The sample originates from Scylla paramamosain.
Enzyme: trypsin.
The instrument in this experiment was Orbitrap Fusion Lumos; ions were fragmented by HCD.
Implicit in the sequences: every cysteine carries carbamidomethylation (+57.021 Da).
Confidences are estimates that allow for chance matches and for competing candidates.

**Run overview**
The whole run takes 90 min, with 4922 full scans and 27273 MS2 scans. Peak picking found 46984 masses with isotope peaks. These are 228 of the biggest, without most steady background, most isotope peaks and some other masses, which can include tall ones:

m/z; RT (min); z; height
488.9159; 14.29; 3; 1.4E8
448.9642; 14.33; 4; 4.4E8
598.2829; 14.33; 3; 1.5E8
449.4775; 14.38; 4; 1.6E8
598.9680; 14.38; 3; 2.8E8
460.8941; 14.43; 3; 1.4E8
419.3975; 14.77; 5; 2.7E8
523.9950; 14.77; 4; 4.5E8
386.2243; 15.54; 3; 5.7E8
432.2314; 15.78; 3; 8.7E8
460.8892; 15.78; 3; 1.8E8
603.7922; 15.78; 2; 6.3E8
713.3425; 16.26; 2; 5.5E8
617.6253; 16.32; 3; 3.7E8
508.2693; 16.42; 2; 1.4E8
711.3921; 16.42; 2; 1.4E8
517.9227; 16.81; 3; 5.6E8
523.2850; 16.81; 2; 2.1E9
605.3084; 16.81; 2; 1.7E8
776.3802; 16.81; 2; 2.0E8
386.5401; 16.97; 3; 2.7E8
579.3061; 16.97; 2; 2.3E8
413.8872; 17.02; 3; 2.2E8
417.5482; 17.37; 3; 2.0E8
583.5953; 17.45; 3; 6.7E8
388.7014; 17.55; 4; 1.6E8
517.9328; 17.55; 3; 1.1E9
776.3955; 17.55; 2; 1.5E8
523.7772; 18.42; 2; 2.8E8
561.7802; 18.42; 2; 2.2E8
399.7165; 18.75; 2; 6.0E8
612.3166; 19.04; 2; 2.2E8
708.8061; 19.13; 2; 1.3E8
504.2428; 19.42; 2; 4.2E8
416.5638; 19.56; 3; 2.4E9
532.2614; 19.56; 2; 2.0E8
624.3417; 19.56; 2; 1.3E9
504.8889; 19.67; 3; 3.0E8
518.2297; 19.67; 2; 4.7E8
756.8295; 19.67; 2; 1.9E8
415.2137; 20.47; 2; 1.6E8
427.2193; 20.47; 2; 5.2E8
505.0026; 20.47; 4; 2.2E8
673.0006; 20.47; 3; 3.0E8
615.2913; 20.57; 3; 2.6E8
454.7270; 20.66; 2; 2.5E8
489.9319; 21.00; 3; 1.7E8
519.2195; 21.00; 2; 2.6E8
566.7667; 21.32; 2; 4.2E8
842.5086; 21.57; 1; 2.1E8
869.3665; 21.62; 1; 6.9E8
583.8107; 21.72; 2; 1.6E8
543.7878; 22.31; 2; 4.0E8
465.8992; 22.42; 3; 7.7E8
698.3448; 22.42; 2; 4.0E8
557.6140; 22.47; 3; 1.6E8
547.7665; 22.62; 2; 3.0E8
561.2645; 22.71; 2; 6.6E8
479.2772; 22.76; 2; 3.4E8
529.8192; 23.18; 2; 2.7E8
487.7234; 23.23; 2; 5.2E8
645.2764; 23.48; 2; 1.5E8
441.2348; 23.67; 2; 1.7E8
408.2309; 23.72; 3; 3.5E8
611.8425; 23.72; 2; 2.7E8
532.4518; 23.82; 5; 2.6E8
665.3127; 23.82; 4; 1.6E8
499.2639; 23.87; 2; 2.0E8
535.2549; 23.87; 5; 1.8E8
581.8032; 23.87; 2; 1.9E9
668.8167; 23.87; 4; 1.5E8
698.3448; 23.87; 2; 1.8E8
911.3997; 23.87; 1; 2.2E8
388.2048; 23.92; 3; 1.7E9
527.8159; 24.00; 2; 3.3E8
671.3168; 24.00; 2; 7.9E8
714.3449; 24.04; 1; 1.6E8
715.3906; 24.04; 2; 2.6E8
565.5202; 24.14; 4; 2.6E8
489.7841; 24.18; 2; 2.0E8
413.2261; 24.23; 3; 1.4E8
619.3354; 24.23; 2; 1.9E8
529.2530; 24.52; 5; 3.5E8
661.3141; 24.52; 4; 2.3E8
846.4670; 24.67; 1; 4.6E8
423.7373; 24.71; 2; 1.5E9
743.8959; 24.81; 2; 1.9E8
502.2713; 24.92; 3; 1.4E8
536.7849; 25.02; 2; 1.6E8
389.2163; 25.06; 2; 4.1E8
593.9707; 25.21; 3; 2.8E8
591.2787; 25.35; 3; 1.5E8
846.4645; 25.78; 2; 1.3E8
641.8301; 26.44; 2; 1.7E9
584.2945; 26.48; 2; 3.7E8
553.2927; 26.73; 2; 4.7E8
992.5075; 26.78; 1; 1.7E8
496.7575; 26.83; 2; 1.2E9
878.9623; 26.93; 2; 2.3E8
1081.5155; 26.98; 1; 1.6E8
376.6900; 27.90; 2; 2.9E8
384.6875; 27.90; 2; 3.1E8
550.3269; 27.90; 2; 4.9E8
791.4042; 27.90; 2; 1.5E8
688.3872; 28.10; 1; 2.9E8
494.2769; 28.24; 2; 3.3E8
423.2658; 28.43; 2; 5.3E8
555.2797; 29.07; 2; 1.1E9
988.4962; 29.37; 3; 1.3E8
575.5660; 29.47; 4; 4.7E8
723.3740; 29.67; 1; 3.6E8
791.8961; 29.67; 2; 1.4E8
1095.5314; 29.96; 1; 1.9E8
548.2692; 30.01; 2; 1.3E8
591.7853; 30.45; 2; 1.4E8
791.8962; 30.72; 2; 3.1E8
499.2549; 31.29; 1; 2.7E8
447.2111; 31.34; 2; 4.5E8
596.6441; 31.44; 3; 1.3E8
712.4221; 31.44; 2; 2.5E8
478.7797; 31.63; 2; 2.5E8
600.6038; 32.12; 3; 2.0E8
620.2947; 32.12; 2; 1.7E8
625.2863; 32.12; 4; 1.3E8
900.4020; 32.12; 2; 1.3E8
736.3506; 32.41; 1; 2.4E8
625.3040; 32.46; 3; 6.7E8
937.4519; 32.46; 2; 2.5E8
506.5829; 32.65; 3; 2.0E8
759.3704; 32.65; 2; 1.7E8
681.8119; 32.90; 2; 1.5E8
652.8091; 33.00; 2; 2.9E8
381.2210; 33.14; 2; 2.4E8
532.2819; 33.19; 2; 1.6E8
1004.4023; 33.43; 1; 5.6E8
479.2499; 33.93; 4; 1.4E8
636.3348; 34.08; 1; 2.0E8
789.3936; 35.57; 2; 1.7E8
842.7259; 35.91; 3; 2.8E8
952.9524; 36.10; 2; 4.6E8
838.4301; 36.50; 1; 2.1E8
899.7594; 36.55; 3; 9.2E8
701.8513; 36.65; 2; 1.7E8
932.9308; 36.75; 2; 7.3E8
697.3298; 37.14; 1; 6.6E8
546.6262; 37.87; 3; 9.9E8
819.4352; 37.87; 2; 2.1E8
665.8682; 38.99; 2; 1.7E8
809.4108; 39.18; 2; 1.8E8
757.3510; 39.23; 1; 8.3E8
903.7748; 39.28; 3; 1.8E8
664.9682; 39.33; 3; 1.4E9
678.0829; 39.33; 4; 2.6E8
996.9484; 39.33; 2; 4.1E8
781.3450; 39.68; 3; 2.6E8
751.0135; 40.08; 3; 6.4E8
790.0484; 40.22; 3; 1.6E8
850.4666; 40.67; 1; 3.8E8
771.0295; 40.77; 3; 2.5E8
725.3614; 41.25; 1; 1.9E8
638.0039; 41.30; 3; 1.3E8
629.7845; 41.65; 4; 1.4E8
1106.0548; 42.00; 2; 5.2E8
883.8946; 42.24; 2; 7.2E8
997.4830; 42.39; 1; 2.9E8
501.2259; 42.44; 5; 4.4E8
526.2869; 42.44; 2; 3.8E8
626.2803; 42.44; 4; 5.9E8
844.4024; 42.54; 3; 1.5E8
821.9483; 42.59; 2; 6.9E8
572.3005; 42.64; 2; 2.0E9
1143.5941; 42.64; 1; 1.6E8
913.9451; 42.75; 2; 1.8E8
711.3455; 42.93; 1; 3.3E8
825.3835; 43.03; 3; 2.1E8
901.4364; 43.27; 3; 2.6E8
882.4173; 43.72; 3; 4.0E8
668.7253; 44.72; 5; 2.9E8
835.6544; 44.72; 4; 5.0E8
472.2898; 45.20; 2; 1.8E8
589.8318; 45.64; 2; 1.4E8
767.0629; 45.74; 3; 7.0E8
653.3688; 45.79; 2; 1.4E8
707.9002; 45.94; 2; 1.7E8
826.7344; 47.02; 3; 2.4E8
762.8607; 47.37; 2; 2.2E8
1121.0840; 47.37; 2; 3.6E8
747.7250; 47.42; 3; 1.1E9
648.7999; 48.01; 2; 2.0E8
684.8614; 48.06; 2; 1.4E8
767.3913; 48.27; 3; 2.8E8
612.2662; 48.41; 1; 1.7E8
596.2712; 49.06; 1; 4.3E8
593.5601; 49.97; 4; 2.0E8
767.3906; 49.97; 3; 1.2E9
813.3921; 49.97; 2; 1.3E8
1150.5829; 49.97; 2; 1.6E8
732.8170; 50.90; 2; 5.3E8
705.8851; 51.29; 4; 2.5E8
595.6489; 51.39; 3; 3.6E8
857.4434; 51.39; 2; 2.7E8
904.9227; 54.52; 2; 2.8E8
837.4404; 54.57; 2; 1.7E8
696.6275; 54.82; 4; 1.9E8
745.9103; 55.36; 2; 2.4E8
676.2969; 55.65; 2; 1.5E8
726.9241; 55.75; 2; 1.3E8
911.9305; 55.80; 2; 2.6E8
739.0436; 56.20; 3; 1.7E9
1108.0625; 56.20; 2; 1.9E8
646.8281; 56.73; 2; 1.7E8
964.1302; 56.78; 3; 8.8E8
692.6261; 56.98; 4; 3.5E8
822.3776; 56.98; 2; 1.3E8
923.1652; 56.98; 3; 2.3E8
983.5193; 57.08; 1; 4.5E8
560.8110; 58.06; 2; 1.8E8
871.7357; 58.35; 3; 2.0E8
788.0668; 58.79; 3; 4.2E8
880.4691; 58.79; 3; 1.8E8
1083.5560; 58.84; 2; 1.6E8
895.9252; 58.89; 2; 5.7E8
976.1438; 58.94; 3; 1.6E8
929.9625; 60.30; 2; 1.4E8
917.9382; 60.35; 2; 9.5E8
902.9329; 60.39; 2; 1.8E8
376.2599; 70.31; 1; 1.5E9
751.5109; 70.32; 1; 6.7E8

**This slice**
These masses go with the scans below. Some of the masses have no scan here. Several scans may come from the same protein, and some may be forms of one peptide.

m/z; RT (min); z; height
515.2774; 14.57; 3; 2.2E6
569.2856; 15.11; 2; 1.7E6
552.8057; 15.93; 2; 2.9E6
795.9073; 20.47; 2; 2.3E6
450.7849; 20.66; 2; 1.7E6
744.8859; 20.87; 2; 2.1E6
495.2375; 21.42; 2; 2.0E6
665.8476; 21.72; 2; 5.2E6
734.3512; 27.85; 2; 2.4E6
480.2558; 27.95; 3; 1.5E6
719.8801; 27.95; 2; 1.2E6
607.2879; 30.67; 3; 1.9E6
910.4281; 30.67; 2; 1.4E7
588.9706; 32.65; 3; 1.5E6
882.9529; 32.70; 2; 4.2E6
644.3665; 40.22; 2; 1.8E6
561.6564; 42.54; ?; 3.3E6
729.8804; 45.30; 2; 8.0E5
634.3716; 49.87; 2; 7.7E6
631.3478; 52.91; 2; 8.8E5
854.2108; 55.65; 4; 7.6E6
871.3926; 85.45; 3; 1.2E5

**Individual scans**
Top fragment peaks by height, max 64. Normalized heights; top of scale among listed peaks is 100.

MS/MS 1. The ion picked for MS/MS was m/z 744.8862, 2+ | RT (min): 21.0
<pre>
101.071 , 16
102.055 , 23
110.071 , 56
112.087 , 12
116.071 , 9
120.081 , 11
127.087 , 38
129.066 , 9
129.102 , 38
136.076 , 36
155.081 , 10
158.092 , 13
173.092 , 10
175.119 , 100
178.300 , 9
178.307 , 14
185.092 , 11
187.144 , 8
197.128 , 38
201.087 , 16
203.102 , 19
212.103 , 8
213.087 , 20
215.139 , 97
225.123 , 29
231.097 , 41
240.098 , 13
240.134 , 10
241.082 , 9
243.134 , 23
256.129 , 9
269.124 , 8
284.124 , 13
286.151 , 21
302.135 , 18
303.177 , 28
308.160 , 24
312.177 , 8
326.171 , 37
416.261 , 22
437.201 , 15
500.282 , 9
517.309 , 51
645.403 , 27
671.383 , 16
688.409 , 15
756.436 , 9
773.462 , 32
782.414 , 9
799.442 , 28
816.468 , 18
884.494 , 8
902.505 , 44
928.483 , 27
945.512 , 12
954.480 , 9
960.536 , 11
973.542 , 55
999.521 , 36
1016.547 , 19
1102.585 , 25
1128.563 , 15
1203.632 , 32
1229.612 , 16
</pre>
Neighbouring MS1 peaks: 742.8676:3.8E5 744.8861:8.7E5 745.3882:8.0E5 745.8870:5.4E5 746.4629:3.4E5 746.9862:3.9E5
Matches:
#1 ELTEAEQK[Carbamyl]TLQR (0.85)
Source protein: Uncharacterized protein (O3P69_014128, A0AAW0SFY0)
Peak labels: 101.071 [imm Q], 102.055 [a1], 112.087 [imm R-NH3], 158.092 [y1-NH3], 173.092 [int EA-CO], 175.119 [y1], 201.087 [int EA], 203.102 [int TE-CO], 213.087 [int TE-H2O], 215.139 [a2], 225.123 [b2-H2O], 231.097 [int TE], 243.134 [b2], 284.124 [int TEA-H2O], 286.151 [y2-NH3], 302.135 [int TEA], 303.177 [y2], 326.171 [b3-H2O], 416.261 [y3], 500.282 [y4-NH3], 517.309 [y4], 671.383 [y5-NH3], 688.409 [y5], 799.442 [y6-NH3], 816.468 [y6], 928.483 [y7-NH3], 945.512 [y7], 999.521 [y8-NH3], 1016.547 [y8], 1128.563 [y9-NH3], 1229.612 [y10-NH3]

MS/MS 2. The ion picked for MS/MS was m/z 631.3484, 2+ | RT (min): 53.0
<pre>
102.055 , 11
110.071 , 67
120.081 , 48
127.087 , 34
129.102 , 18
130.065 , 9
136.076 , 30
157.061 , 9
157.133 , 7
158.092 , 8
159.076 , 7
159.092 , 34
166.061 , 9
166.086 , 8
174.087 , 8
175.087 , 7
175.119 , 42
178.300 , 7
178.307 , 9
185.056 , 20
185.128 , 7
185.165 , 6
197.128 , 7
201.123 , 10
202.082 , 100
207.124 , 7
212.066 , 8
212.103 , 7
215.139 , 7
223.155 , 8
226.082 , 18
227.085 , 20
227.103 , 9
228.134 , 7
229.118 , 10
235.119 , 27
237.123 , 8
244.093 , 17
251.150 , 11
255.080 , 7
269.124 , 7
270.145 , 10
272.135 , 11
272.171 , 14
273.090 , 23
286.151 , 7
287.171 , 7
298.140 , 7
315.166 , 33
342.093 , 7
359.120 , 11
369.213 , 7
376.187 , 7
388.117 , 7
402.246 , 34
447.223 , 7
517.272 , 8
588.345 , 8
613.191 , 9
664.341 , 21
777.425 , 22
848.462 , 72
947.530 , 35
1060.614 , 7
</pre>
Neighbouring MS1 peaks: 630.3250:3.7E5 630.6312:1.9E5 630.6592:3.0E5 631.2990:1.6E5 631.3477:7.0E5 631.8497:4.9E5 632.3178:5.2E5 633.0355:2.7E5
Matches:
#1 SNLVAIFDINR (0.99)
Source protein: transketolase (O3P69_006009, A0AAW0U555)
Peak labels: 120.081 [imm F], 157.133 [int AI-CO], 158.092 [y1-NH3], 174.087 [a2], 175.119 [y1], 185.056 [b2-NH3], 185.128 [int AI], 201.123 [int DI-CO], 202.082 [b2], 228.134 [int NL], 229.118 [int DI], 272.135 [y2-NH3], 287.171 [a3], 298.140 [b3-NH3], 315.166 [b3], 376.187 [int IFD], 402.246 [y3], 447.223 [int AIFD], 517.272 [y4], 664.341 [y5], 777.425 [y6], 848.462 [y7], 947.530 [y8], 1060.614 [y9]

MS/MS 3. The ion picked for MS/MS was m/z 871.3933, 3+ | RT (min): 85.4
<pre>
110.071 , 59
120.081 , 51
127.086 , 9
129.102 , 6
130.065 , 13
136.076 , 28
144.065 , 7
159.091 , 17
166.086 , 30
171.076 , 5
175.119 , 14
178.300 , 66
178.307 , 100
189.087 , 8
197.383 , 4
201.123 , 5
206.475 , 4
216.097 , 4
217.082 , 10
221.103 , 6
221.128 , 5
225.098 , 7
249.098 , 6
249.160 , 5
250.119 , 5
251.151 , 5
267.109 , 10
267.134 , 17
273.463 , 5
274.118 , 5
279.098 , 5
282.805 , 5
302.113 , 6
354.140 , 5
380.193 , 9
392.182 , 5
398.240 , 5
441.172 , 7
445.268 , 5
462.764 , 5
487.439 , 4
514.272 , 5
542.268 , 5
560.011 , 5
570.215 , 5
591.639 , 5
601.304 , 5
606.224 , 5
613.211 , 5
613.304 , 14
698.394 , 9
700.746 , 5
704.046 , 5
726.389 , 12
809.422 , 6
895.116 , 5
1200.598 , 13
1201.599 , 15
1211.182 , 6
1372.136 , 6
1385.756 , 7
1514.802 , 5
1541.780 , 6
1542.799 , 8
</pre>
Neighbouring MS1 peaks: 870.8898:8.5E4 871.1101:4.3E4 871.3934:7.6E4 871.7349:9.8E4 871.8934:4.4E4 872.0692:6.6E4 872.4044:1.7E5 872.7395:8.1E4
Matches: unassigned

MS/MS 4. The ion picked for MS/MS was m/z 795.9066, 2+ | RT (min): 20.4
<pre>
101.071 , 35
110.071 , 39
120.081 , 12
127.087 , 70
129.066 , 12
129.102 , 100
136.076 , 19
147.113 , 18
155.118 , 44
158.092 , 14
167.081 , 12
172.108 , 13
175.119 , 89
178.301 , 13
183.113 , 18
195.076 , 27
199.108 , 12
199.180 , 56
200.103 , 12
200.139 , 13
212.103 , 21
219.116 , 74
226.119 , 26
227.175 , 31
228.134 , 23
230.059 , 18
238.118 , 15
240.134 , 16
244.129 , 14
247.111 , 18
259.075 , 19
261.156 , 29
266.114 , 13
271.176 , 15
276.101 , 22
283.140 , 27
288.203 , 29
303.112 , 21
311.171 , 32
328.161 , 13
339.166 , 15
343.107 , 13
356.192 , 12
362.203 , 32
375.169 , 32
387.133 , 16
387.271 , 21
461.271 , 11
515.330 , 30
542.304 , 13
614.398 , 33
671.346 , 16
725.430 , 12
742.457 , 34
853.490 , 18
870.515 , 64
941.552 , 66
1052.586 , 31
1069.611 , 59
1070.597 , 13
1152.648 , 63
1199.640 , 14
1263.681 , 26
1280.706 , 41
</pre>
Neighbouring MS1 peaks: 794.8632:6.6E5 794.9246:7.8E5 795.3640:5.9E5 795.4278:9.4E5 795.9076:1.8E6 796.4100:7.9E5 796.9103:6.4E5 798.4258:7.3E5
Matches:
#1 M[Oxidation]VQM[Oxidation]QAQQVQVLR (0.99)
Source protein: Dystonin (O3P69_016548, A0AAW0SHI8)
Peak labels: 101.071 [imm Q], 158.092 [y1-NH3], 175.119 [y1], 183.113 [b2-CH4SO], 219.116 [a2], 247.111 [b2], 271.176 [y2-NH3], 288.203 [y2], 311.171 [b3-CH4SO], 328.161 [int QAQ], 356.192 [int QQV], 375.169 [b3], 387.271 [y3], 515.330 [y4], 614.398 [y5], 725.430 [y6-NH3], 742.457 [y6], 853.490 [y7-NH3], 870.515 [y7], 941.552 [y8], 1052.586 [y9-NH3], 1069.611 [y9], 1152.648 [y10-CH4SO], 1280.706 [y11-CH4SO]

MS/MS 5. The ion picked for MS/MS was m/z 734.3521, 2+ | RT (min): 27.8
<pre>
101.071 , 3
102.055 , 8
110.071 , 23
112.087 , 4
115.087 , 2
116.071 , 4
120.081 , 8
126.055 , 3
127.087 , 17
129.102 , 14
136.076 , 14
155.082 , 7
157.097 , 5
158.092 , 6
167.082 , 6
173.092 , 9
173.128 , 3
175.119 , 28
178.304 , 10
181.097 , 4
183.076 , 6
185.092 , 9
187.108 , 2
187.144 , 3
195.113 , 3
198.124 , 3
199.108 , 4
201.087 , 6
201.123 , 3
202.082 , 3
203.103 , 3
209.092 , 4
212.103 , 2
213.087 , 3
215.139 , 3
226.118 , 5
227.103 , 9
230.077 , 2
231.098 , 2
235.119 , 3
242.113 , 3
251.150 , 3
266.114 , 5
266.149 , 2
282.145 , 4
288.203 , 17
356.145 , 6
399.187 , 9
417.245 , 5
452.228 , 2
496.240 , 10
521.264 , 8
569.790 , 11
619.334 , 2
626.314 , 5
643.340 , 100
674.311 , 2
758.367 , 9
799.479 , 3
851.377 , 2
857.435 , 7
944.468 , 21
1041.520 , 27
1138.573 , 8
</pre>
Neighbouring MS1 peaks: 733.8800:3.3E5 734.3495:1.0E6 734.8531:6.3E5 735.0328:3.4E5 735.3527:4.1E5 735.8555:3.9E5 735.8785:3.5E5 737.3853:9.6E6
Matches:
#1 EAEPPSVDPEEIR (0.99)
Source protein: Dystonin (O3P69_016548, A0AAW0SHI8)
Peak labels: 102.055 [a1], 112.087 [imm R-NH3], 157.097 [int PS-CO], 158.092 [y1-NH3], 167.082 [int PS-H2O], 173.092 [a2], 175.119 [y1], 183.076 [b2-H2O], 185.092 [int PS], 187.108 [int SV], 195.113 [int PP], 199.108 [int EP-CO], 201.087 [b2], 209.092 [int EP-H2O], 213.087 [int DP], 227.103 [int EP], 282.145 [int PPS], 288.203 [y2], 356.145 [int PEE], 399.187 [int PSVD], 417.245 [y3], 496.240 [int PPSVD], 521.264 [y9^2], 569.790 [y10^2], 626.314 [y5-NH3], 643.340 [y5], 758.367 [y6], 857.435 [y7], 944.468 [y8], 1041.520 [y9], 1138.573 [y10]

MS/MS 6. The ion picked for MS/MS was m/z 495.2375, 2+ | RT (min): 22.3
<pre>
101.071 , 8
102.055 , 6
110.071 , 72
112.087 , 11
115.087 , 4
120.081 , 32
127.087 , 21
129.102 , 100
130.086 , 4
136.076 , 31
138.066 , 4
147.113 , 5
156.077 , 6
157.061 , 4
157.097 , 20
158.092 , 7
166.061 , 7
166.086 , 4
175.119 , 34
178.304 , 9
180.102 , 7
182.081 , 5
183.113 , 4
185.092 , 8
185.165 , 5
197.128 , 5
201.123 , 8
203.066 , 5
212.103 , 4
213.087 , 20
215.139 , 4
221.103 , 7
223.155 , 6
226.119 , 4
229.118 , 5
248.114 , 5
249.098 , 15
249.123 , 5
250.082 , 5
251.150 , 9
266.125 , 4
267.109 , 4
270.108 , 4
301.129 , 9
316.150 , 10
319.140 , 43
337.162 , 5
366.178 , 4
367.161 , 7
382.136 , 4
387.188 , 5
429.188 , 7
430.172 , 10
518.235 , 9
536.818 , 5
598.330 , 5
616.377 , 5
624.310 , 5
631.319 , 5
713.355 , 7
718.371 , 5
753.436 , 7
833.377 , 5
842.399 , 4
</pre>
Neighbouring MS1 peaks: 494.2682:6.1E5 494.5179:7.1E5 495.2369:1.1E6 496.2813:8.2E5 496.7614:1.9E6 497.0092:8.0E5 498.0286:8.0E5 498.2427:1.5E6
Matches:
#1 GVSDLAQHY (0.99)
Source protein: T-complex protein 1 subunit gamma (O3P69_013496, A0AAW0SBI5)
Peak labels: 101.071 [imm Q], 110.071 [imm H], 129.102 [a2], 136.076 [imm Y], 157.097 [b2], 182.081 [y1], 201.123 [int DL-CO], 203.066 [int SD], 226.119 [b3-H2O], 229.118 [int DL], 266.125 [int QH], 301.129 [y2-H2O], 316.150 [int SDL], 319.140 [y2], 337.162 [int AQH], 387.188 [int SDLA], 429.188 [y3-H2O], 430.172 [y3-NH3], 518.235 [y4], 631.319 [y5], 833.377 [y7]

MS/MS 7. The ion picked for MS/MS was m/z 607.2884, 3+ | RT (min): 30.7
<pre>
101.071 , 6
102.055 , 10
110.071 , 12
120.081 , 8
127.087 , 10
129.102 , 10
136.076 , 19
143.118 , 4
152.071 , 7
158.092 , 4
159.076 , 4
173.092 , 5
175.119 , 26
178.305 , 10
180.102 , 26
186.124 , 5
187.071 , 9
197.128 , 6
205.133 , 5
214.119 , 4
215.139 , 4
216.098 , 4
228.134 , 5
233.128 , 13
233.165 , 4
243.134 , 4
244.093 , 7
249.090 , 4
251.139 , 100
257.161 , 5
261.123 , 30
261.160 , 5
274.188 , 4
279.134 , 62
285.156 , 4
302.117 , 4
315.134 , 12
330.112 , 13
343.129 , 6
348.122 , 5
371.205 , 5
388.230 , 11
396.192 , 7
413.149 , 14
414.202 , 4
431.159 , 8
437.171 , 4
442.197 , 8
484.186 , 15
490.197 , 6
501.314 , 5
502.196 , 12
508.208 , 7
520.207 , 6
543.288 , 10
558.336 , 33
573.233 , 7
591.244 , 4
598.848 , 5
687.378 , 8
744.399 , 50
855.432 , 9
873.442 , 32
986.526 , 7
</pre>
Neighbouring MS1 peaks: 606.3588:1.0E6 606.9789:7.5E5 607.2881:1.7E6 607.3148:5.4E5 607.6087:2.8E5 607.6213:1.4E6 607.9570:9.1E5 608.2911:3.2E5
Matches:
#1 EAM[Oxidation]TAADQLEGEGINVR (0.99)
Source protein: transketolase (O3P69_006009, A0AAW0U555)
Peak labels: 101.071 [imm Q], 102.055 [a1], 158.092 [y1-NH3], 173.092 [a2], 175.119 [y1], 244.093 [int GEG], 257.161 [y2-NH3], 274.188 [y2], 285.156 [int GIN], 330.112 [b3-H2O], 348.122 [b3], 371.205 [y3-NH3], 388.230 [y3], 431.159 [b4-H2O], 501.314 [y4], 502.196 [b5-H2O], 520.207 [b5], 558.336 [y5], 573.233 [b6-H2O], 591.244 [b6], 687.378 [y6], 744.399 [y7], 855.432 [y8-H2O], 873.442 [y8], 986.526 [y9]

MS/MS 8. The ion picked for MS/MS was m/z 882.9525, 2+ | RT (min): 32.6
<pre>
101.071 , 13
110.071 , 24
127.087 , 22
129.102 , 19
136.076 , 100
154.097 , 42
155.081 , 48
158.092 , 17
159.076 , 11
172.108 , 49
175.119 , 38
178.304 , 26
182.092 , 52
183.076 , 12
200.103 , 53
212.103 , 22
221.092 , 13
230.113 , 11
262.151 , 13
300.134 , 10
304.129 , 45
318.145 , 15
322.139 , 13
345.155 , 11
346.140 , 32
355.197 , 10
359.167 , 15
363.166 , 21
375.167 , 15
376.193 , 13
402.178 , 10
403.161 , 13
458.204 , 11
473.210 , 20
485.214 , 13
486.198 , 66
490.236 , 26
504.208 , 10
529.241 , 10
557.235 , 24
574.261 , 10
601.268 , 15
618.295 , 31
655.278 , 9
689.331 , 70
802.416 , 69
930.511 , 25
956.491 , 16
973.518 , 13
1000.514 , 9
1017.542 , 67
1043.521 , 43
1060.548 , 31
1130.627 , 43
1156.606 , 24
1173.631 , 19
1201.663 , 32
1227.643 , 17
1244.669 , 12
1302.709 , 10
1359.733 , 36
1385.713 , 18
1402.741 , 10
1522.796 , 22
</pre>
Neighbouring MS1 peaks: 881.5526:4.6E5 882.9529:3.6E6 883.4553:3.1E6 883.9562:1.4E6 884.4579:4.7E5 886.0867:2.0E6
Matches:
#1 QAYGTALSK[Carbamyl]LAQNNSR (0.90)
Source protein: transketolase (O3P69_006009, A0AAW0U555)
Peak labels: 101.071 [a1], 136.076 [imm Y], 158.092 [y1-NH3], 159.076 [int GT], 172.108 [a2], 175.119 [y1], 182.092 [b2-H2O], 183.076 [b2-NH3], 200.103 [b2], 212.103 [int GTA-H2O], 221.092 [int YG], 230.113 [int GTA], 262.151 [y2], 304.129 [int YGT-H2O], 322.139 [int YGT], 345.155 [b3-H2O], 346.140 [b3-NH3], 359.167 [y3-NH3], 363.166 [b3], 376.193 [y3], 402.178 [b4-H2O], 403.161 [b4-NH3], 473.210 [y4-NH3], 490.236 [y4], 504.208 [b5-NH3], 574.261 [b6-H2O], 601.268 [y5-NH3], 618.295 [y5], 689.331 [y6], 802.416 [y7], 956.491 [y8-NH3], 973.518 [y8], 1043.521 [y9-NH3], 1060.548 [y9], 1156.606 [y10-NH3], 1173.631 [y10], 1227.643 [y11-NH3], 1244.669 [y11], 1385.713 [y13-NH3], 1402.741 [y13]

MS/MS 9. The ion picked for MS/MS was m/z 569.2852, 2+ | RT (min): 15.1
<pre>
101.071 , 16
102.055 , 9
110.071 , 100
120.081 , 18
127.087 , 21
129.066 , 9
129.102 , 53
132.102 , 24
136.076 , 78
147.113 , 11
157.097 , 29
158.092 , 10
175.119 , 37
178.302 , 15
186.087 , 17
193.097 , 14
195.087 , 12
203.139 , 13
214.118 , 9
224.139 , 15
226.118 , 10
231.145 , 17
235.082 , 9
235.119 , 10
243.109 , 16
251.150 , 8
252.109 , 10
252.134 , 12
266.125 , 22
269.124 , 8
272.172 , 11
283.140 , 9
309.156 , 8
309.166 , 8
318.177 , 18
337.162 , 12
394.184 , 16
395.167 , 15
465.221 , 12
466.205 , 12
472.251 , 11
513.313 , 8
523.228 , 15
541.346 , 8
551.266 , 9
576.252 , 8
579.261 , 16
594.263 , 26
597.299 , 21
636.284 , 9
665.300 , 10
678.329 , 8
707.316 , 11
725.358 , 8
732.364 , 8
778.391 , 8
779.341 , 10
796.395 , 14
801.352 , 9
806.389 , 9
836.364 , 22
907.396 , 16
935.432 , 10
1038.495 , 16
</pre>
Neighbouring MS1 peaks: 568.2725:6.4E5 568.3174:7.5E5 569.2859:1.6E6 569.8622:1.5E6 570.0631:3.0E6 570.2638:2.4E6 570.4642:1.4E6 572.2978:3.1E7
Matches: none found

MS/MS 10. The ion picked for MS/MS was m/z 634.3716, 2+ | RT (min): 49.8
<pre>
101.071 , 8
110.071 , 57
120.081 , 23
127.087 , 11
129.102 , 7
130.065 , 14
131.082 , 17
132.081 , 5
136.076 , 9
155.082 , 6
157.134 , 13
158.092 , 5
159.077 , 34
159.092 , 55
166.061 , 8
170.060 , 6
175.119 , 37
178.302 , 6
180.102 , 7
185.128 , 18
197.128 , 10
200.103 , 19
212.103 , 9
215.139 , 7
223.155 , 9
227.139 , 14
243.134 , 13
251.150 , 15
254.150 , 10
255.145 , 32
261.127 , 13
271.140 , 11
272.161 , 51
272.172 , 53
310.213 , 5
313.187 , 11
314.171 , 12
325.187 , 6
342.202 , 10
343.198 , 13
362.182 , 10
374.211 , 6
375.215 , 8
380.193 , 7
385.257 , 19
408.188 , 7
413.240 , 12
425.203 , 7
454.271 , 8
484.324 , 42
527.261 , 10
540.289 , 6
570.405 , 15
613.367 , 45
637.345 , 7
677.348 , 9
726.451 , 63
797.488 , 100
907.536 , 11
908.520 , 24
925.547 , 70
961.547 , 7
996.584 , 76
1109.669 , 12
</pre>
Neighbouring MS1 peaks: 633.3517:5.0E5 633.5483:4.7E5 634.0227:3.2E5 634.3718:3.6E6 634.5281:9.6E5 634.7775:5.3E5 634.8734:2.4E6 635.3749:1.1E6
Matches:
#1 SALAQALEVIPR (0.99)
Source protein: T-complex protein 1 subunit gamma (O3P69_013496, A0AAW0SBI5)
Peak labels: 101.071 [imm Q], 131.082 [a2], 157.134 [int AL-CO], 158.092 [y1-NH3], 159.077 [b2], 175.119 [y1], 185.128 [int AL], 200.103 [int AQ], 215.139 [int LE-CO], 243.134 [int LE], 254.150 [b3-H2O], 255.145 [y2-NH3], 271.140 [int AQA], 272.161 [b3], 272.172 [y2], 310.213 [int VIP], 313.187 [int LAQ], 314.171 [int ALE], 325.187 [b4-H2O], 342.202 [int LEV], 343.198 [b4], 385.257 [y3], 413.240 [int ALEV], 454.271 [y8-H2O^2], 484.324 [y4], 613.367 [y5], 726.451 [y6], 797.488 [y7], 907.536 [y8-H2O], 908.520 [y8-NH3], 925.547 [y8], 1109.669 [y10]

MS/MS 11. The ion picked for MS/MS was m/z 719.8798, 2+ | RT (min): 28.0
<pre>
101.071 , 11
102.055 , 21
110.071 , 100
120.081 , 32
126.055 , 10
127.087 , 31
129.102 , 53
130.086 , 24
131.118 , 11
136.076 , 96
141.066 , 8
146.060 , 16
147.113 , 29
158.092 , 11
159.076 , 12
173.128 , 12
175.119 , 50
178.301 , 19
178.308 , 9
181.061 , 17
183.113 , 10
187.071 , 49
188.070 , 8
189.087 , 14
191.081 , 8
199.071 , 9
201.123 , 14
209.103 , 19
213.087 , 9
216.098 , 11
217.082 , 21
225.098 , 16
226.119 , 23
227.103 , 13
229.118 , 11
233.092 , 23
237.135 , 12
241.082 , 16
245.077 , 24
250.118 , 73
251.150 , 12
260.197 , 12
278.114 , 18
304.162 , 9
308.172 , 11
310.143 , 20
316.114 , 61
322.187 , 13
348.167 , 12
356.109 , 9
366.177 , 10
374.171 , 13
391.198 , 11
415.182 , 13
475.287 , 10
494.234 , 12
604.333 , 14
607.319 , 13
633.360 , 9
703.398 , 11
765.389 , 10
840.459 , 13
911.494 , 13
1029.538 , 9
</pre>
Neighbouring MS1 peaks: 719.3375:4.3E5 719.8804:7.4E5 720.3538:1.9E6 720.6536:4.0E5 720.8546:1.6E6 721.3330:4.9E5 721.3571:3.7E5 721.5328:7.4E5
Matches:
#1 ADEVIAHVESQIK (0.99)
Source protein: transketolase (O3P69_006009, A0AAW0U555)
Peak labels: 101.071 [imm Q], 102.055 [imm E], 110.071 [imm H], 129.102 [y1-H2O], 130.086 [y1-NH3], 147.113 [y1], 159.076 [a2], 187.071 [b2], 260.197 [y2], 308.172 [int AHV], 316.114 [b3], 322.187 [int IAH], 348.167 [int HVE-H2O], 366.177 [int HVE], 415.182 [b4], 475.287 [y4], 604.333 [y5], 703.398 [y6], 840.459 [y7], 911.494 [y8]

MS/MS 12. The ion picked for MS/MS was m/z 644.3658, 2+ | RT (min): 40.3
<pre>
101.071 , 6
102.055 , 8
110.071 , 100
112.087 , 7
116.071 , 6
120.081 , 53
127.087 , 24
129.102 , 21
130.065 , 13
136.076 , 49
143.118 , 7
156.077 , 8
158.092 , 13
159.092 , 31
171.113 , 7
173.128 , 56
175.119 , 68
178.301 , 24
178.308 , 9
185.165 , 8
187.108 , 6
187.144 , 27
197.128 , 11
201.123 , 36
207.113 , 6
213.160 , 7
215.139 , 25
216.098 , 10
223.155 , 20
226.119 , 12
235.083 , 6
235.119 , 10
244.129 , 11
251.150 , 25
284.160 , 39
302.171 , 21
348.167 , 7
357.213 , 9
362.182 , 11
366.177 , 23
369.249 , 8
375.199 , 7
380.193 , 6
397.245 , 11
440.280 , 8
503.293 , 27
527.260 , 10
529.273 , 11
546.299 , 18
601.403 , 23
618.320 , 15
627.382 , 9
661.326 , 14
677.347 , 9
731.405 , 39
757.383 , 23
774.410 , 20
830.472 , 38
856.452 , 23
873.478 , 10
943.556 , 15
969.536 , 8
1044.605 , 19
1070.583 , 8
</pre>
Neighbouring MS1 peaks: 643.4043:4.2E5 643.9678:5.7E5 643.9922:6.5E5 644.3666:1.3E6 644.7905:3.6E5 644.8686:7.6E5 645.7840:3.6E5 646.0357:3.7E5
Matches:
#1 SLTLVLDK[Carbamyl]AER (0.90)
Source protein: Dystonin (O3P69_016548, A0AAW0SHI8)
Peak labels: 102.055 [imm E], 112.087 [imm R-NH3], 158.092 [y1-NH3], 173.128 [a2], 175.119 [y1], 201.123 [b2], 284.160 [b3-H2O], 302.171 [b3], 375.199 [y3], 397.245 [b4-H2O], 529.273 [y4-NH3], 546.299 [y4], 661.326 [y5], 757.383 [y6-NH3], 774.410 [y6], 856.452 [y7-NH3], 873.478 [y7], 969.536 [y8-NH3], 1070.583 [y9-NH3]

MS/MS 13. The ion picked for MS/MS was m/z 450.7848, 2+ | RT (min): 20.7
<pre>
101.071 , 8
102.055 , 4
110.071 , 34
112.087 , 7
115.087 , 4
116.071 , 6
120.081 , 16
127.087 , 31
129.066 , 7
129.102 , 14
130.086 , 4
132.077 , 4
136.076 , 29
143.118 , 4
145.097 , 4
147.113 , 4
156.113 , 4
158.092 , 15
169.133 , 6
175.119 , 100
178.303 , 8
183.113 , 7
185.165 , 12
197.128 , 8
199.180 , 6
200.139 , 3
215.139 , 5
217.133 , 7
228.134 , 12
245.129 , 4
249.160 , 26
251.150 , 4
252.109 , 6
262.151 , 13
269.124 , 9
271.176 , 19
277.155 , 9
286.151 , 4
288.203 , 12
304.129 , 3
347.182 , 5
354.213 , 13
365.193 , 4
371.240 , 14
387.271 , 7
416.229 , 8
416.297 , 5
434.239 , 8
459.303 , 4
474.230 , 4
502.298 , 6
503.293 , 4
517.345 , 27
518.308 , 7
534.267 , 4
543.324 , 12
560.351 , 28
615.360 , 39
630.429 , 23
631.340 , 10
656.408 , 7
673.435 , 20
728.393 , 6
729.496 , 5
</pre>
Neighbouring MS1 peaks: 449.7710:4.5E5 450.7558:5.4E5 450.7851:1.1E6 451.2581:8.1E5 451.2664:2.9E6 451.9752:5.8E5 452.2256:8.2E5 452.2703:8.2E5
Matches:
#1 GAVITK[Carbamyl]IR (0.90)
Source protein: K Homology domain-containing protein (O3P69_014483, A0AAW0TCQ9)
Peak labels: 101.071 [a2], 112.087 [imm R-NH3], 129.066 [b2], 158.092 [y1-NH3], 175.119 [y1], 200.139 [a3], 228.134 [b3], 271.176 [y2-NH3], 288.203 [y2], 459.303 [y3], 543.324 [y4-NH3], 560.351 [y4], 656.408 [y5-NH3], 673.435 [y5]

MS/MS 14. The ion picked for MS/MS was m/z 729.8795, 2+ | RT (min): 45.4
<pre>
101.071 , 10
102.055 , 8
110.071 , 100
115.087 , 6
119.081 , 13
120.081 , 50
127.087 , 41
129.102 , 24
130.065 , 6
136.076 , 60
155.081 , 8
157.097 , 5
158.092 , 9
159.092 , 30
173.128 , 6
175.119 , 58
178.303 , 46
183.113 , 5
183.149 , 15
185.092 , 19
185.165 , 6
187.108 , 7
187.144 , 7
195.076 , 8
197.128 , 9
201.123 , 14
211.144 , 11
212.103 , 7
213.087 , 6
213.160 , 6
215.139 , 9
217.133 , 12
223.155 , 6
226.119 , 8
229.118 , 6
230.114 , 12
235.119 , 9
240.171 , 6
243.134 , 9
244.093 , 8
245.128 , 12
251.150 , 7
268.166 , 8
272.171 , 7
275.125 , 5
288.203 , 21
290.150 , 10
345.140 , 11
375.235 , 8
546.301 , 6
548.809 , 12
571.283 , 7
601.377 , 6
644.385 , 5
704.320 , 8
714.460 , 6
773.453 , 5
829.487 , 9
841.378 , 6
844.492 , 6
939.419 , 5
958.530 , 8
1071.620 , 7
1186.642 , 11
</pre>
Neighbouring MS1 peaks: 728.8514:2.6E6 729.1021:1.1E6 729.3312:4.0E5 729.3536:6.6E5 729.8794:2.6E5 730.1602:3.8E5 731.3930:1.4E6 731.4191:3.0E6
Matches: unknown

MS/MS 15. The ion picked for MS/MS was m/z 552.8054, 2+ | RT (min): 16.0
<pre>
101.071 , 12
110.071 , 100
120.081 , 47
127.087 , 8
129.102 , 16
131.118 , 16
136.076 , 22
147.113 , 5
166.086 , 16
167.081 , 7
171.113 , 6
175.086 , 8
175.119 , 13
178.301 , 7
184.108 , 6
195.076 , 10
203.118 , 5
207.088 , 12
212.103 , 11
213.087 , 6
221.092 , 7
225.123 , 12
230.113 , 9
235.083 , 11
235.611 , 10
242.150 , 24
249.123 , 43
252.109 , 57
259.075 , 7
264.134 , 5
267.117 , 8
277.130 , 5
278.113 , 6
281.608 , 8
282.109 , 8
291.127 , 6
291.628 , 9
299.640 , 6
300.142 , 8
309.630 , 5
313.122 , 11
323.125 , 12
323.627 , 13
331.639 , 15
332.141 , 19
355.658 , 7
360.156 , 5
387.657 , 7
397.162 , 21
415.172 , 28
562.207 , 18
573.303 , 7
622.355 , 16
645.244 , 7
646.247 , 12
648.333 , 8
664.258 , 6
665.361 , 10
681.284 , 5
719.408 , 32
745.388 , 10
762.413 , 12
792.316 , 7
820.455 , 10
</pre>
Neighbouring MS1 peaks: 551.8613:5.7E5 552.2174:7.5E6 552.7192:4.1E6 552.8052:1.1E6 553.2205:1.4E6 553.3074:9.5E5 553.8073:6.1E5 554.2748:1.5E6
Matches:
#1 LQTPPSYK[Carbamyl]K (0.40)
Source protein: transketolase (O3P69_006009, A0AAW0U555), if the peptide is right
Peak labels: 101.071 [imm Q], 129.102 [y1-H2O], 136.076 [imm Y], 147.113 [y1], 225.123 [b2-NH3], 242.150 [b2], 648.333 [y5-NH3], 665.361 [y5], 745.388 [y6-NH3], 762.413 [y6]

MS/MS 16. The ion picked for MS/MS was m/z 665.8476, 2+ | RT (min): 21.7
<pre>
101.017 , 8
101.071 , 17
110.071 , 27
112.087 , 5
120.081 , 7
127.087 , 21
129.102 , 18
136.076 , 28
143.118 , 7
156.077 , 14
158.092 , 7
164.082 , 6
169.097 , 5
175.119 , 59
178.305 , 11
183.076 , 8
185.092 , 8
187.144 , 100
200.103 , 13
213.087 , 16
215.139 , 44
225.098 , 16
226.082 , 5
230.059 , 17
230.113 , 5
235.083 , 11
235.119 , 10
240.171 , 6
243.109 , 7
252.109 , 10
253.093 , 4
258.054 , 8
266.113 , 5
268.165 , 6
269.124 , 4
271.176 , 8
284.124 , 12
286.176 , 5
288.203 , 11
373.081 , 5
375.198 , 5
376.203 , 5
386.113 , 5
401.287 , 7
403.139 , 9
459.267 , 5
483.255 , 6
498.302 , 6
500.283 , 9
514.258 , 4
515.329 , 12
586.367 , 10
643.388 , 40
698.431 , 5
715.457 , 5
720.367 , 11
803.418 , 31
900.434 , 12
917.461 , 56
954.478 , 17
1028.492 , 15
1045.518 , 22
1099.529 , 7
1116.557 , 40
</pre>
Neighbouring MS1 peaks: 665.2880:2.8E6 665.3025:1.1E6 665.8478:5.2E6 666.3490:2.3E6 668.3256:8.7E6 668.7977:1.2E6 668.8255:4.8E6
Matches:
#1 TLAQNCGANIIR (0.99)
Source protein: T-complex protein 1 subunit gamma (O3P69_013496, A0AAW0SBI5)
Peak labels: 101.071 [imm Q], 112.087 [imm R-NH3], 158.092 [y1-NH3], 175.119 [y1], 187.144 [a2], 200.103 [int AQ], 215.139 [b2], 243.109 [int QN], 268.165 [b3-H2O], 271.176 [y2-NH3], 286.176 [b3], 288.203 [y2], 401.287 [y3], 403.139 [int QNC], 498.302 [y4-NH3], 515.329 [y4], 586.367 [y5], 643.388 [y6], 803.418 [y7], 900.434 [y8-NH3], 917.461 [y8], 1028.492 [y9-NH3], 1045.518 [y9], 1099.529 [y10-NH3], 1116.557 [y10]

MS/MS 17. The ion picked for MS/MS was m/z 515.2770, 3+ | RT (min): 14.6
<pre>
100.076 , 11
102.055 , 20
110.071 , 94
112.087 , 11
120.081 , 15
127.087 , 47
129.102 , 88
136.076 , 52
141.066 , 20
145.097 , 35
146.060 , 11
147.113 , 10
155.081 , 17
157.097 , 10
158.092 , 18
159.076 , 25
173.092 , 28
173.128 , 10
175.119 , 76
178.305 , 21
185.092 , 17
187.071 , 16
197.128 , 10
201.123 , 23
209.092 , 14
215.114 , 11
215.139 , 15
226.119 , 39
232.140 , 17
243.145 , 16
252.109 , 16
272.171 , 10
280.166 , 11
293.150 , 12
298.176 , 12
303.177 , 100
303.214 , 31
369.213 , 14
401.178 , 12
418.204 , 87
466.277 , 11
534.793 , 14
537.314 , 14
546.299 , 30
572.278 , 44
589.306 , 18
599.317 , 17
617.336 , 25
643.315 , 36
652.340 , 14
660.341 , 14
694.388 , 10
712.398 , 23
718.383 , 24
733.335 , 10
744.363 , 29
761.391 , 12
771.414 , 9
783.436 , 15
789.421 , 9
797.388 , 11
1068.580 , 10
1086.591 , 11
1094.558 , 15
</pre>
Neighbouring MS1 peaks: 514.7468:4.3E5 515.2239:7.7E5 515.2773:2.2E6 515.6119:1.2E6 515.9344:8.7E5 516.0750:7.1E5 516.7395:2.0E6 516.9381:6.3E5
Matches:
#1 ATNKPSLATAK[Carbamyl]DAGR (0.90)
Source protein: Uncharacterized protein (O3P69_014128, A0AAW0SFY0)
Peak labels: 112.087 [imm R-NH3], 145.097 [a2], 155.081 [b2-H2O], 157.097 [int PS-CO], 158.092 [y1-NH3], 159.076 [int DA-CO], 173.092 [b2], 173.128 [int SL-CO], 175.119 [y1], 185.092 [int PS], 187.071 [int DA], 201.123 [int SL], 215.114 [y2-NH3], 232.140 [y2], 243.145 [int NK], 280.166 [int PSL-H2O], 298.176 [int PSL], 303.177 [y3], 369.213 [int PSLA], 401.178 [y4-NH3], 418.204 [y4], 572.278 [y5-NH3], 589.306 [y5], 599.317 [b6], 643.315 [y6-NH3], 660.341 [y6], 694.388 [b7-H2O], 712.398 [b7], 744.363 [y7-NH3], 761.391 [y7], 783.436 [b8]

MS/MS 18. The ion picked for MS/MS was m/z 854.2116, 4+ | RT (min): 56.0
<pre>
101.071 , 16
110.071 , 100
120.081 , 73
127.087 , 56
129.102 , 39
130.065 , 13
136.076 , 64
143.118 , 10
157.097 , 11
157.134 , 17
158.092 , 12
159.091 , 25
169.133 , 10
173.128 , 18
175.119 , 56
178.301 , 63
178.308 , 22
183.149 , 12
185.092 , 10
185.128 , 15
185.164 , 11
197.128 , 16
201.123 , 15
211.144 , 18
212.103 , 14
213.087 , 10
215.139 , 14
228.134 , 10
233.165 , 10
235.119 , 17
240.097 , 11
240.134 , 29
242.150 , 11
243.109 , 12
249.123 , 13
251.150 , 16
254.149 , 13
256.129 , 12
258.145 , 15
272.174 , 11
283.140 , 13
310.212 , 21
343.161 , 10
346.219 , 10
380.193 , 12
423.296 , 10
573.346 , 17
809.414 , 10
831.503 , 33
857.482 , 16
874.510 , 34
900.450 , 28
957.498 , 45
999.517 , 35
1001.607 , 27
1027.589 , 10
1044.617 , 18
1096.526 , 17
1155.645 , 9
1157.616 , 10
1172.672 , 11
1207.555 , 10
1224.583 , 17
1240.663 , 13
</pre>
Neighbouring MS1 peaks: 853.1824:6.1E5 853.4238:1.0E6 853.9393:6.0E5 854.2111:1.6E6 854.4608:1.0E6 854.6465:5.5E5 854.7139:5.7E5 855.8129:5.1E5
Matches: unassigned

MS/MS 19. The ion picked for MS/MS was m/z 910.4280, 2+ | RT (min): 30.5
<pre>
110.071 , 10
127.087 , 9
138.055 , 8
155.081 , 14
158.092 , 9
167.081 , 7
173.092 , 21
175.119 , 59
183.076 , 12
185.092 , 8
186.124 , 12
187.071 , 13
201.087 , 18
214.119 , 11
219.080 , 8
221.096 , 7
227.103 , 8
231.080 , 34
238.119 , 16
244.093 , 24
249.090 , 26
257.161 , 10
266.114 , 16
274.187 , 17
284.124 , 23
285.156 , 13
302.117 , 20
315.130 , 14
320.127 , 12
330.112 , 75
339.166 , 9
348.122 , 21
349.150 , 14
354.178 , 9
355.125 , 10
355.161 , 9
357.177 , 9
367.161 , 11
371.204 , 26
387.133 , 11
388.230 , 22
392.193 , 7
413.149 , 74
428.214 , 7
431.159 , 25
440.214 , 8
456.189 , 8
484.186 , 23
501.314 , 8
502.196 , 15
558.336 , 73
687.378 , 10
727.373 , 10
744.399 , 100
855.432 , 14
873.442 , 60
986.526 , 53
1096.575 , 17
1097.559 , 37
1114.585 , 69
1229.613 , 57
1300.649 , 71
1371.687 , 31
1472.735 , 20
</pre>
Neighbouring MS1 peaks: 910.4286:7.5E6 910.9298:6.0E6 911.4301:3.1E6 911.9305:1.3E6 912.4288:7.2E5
Same neutral mass as scan 7, at another charge and at about the same time. Recurring here: that scan's y2, y3, y4, y5, y6, y7, y8 and y9.
Matches:
#1 EAM[Oxidation]TAADQLEGEGINVR (0.99)
Source protein: transketolase (O3P69_006009, A0AAW0U555)
Peak labels: 158.092 [y1-NH3], 173.092 [a2], 175.119 [y1], 183.076 [b2-H2O], 186.124 [int NV-CO], 187.071 [int AD], 201.087 [b2], 214.119 [int NV], 219.080 [int AM[Oxidation]], 221.096 [int M[Oxidation]T-CO], 231.080 [int M[Oxidation]T-H2O], 244.093 [int DQ], 249.090 [int M[Oxidation]T], 257.161 [y2-NH3], 274.187 [y2], 284.124 [b3-CH4SO], 285.156 [int GIN], 315.130 [int ADQ], 320.127 [a3], 330.112 [b3-H2O], 348.122 [b3], 357.177 [int DQL], 371.204 [y3-NH3], 388.230 [y3], 428.214 [int ADQL], 431.159 [b4-H2O], 501.314 [y4], 502.196 [b5-H2O], 558.336 [y5], 687.378 [y6], 727.373 [y7-NH3], 744.399 [y7], 855.432 [y8-H2O], 873.442 [y8], 986.526 [y9], 1096.575 [y10-H2O], 1097.559 [y10-NH3], 1114.585 [y10], 1229.613 [y11], 1300.649 [y12], 1371.687 [y13], 1472.735 [y14]

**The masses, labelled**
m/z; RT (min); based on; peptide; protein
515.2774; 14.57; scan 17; ATNKPSLATAK[Carbamyl]DAGR; Uncharacterized protein (A0AAW0SFY0)
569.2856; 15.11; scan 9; unknown; -
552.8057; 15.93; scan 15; LQTPPSYK[Carbamyl]K (only a guess); transketolase (A0AAW0U555), if the peptide is right
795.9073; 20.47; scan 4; M[Oxidation]VQM[Oxidation]QAQQVQVLR; Dystonin (A0AAW0SHI8)
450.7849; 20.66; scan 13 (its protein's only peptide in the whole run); GAVITK[Carbamyl]IR; K Homology domain-containing protein (A0AAW0TCQ9) (rests on one peptide)
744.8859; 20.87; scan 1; ELTEAEQK[Carbamyl]TLQR; Uncharacterized protein (A0AAW0SFY0)
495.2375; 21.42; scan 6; GVSDLAQHY; T-complex protein 1 subunit gamma (A0AAW0SBI5)
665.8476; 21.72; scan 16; TLAQNCGANIIR; T-complex protein 1 subunit gamma (A0AAW0SBI5)
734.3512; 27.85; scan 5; EAEPPSVDPEEIR; Dystonin (A0AAW0SHI8)
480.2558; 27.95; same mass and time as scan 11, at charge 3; ADEVIAHVESQIK; transketolase (A0AAW0U555)
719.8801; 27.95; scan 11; ADEVIAHVESQIK; transketolase (A0AAW0U555)
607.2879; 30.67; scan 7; EAM[Oxidation]TAADQLEGEGINVR; transketolase (A0AAW0U555)
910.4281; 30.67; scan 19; EAM[Oxidation]TAADQLEGEGINVR; transketolase (A0AAW0U555)
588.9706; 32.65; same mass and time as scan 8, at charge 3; QAYGTALSK[Carbamyl]LAQNNSR; transketolase (A0AAW0U555)
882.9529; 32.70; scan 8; QAYGTALSK[Carbamyl]LAQNNSR; transketolase (A0AAW0U555)
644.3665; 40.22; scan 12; SLTLVLDK[Carbamyl]AER; Dystonin (A0AAW0SHI8)
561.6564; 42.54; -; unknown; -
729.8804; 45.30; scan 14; unknown; -
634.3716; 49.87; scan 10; SALAQALEVIPR; T-complex protein 1 subunit gamma (A0AAW0SBI5)
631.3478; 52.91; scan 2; SNLVAIFDINR; transketolase (A0AAW0U555)
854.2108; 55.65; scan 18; unknown; -
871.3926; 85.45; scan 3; unknown; -

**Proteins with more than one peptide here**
- Scans 1 and 17: 2 peptides of Uncharacterized protein (O3P69_014128, A0AAW0SFY0). These scans cover residues 228-242 and 285-296 of its 381 residues.
- Scans 2, 7, 8, 11 and 19: 4 peptides of transketolase (O3P69_006009, A0AAW0U555). These scans cover residues 185-195, 278-290, 333-348 and 528-544 of its 636 residues. Scan 15 may belong here too.
- Scans 4, 5 and 12: 3 peptides of Dystonin (O3P69_016548, A0AAW0SHI8). These scans cover residues 75-85, 204-216 and 1391-1403 of its 2995 residues.
- Scans 6, 10 and 16: 3 peptides of T-complex protein 1 subunit gamma (O3P69_013496, A0AAW0SBI5). These scans cover residues 298-306 and 441-464 of its 542 residues.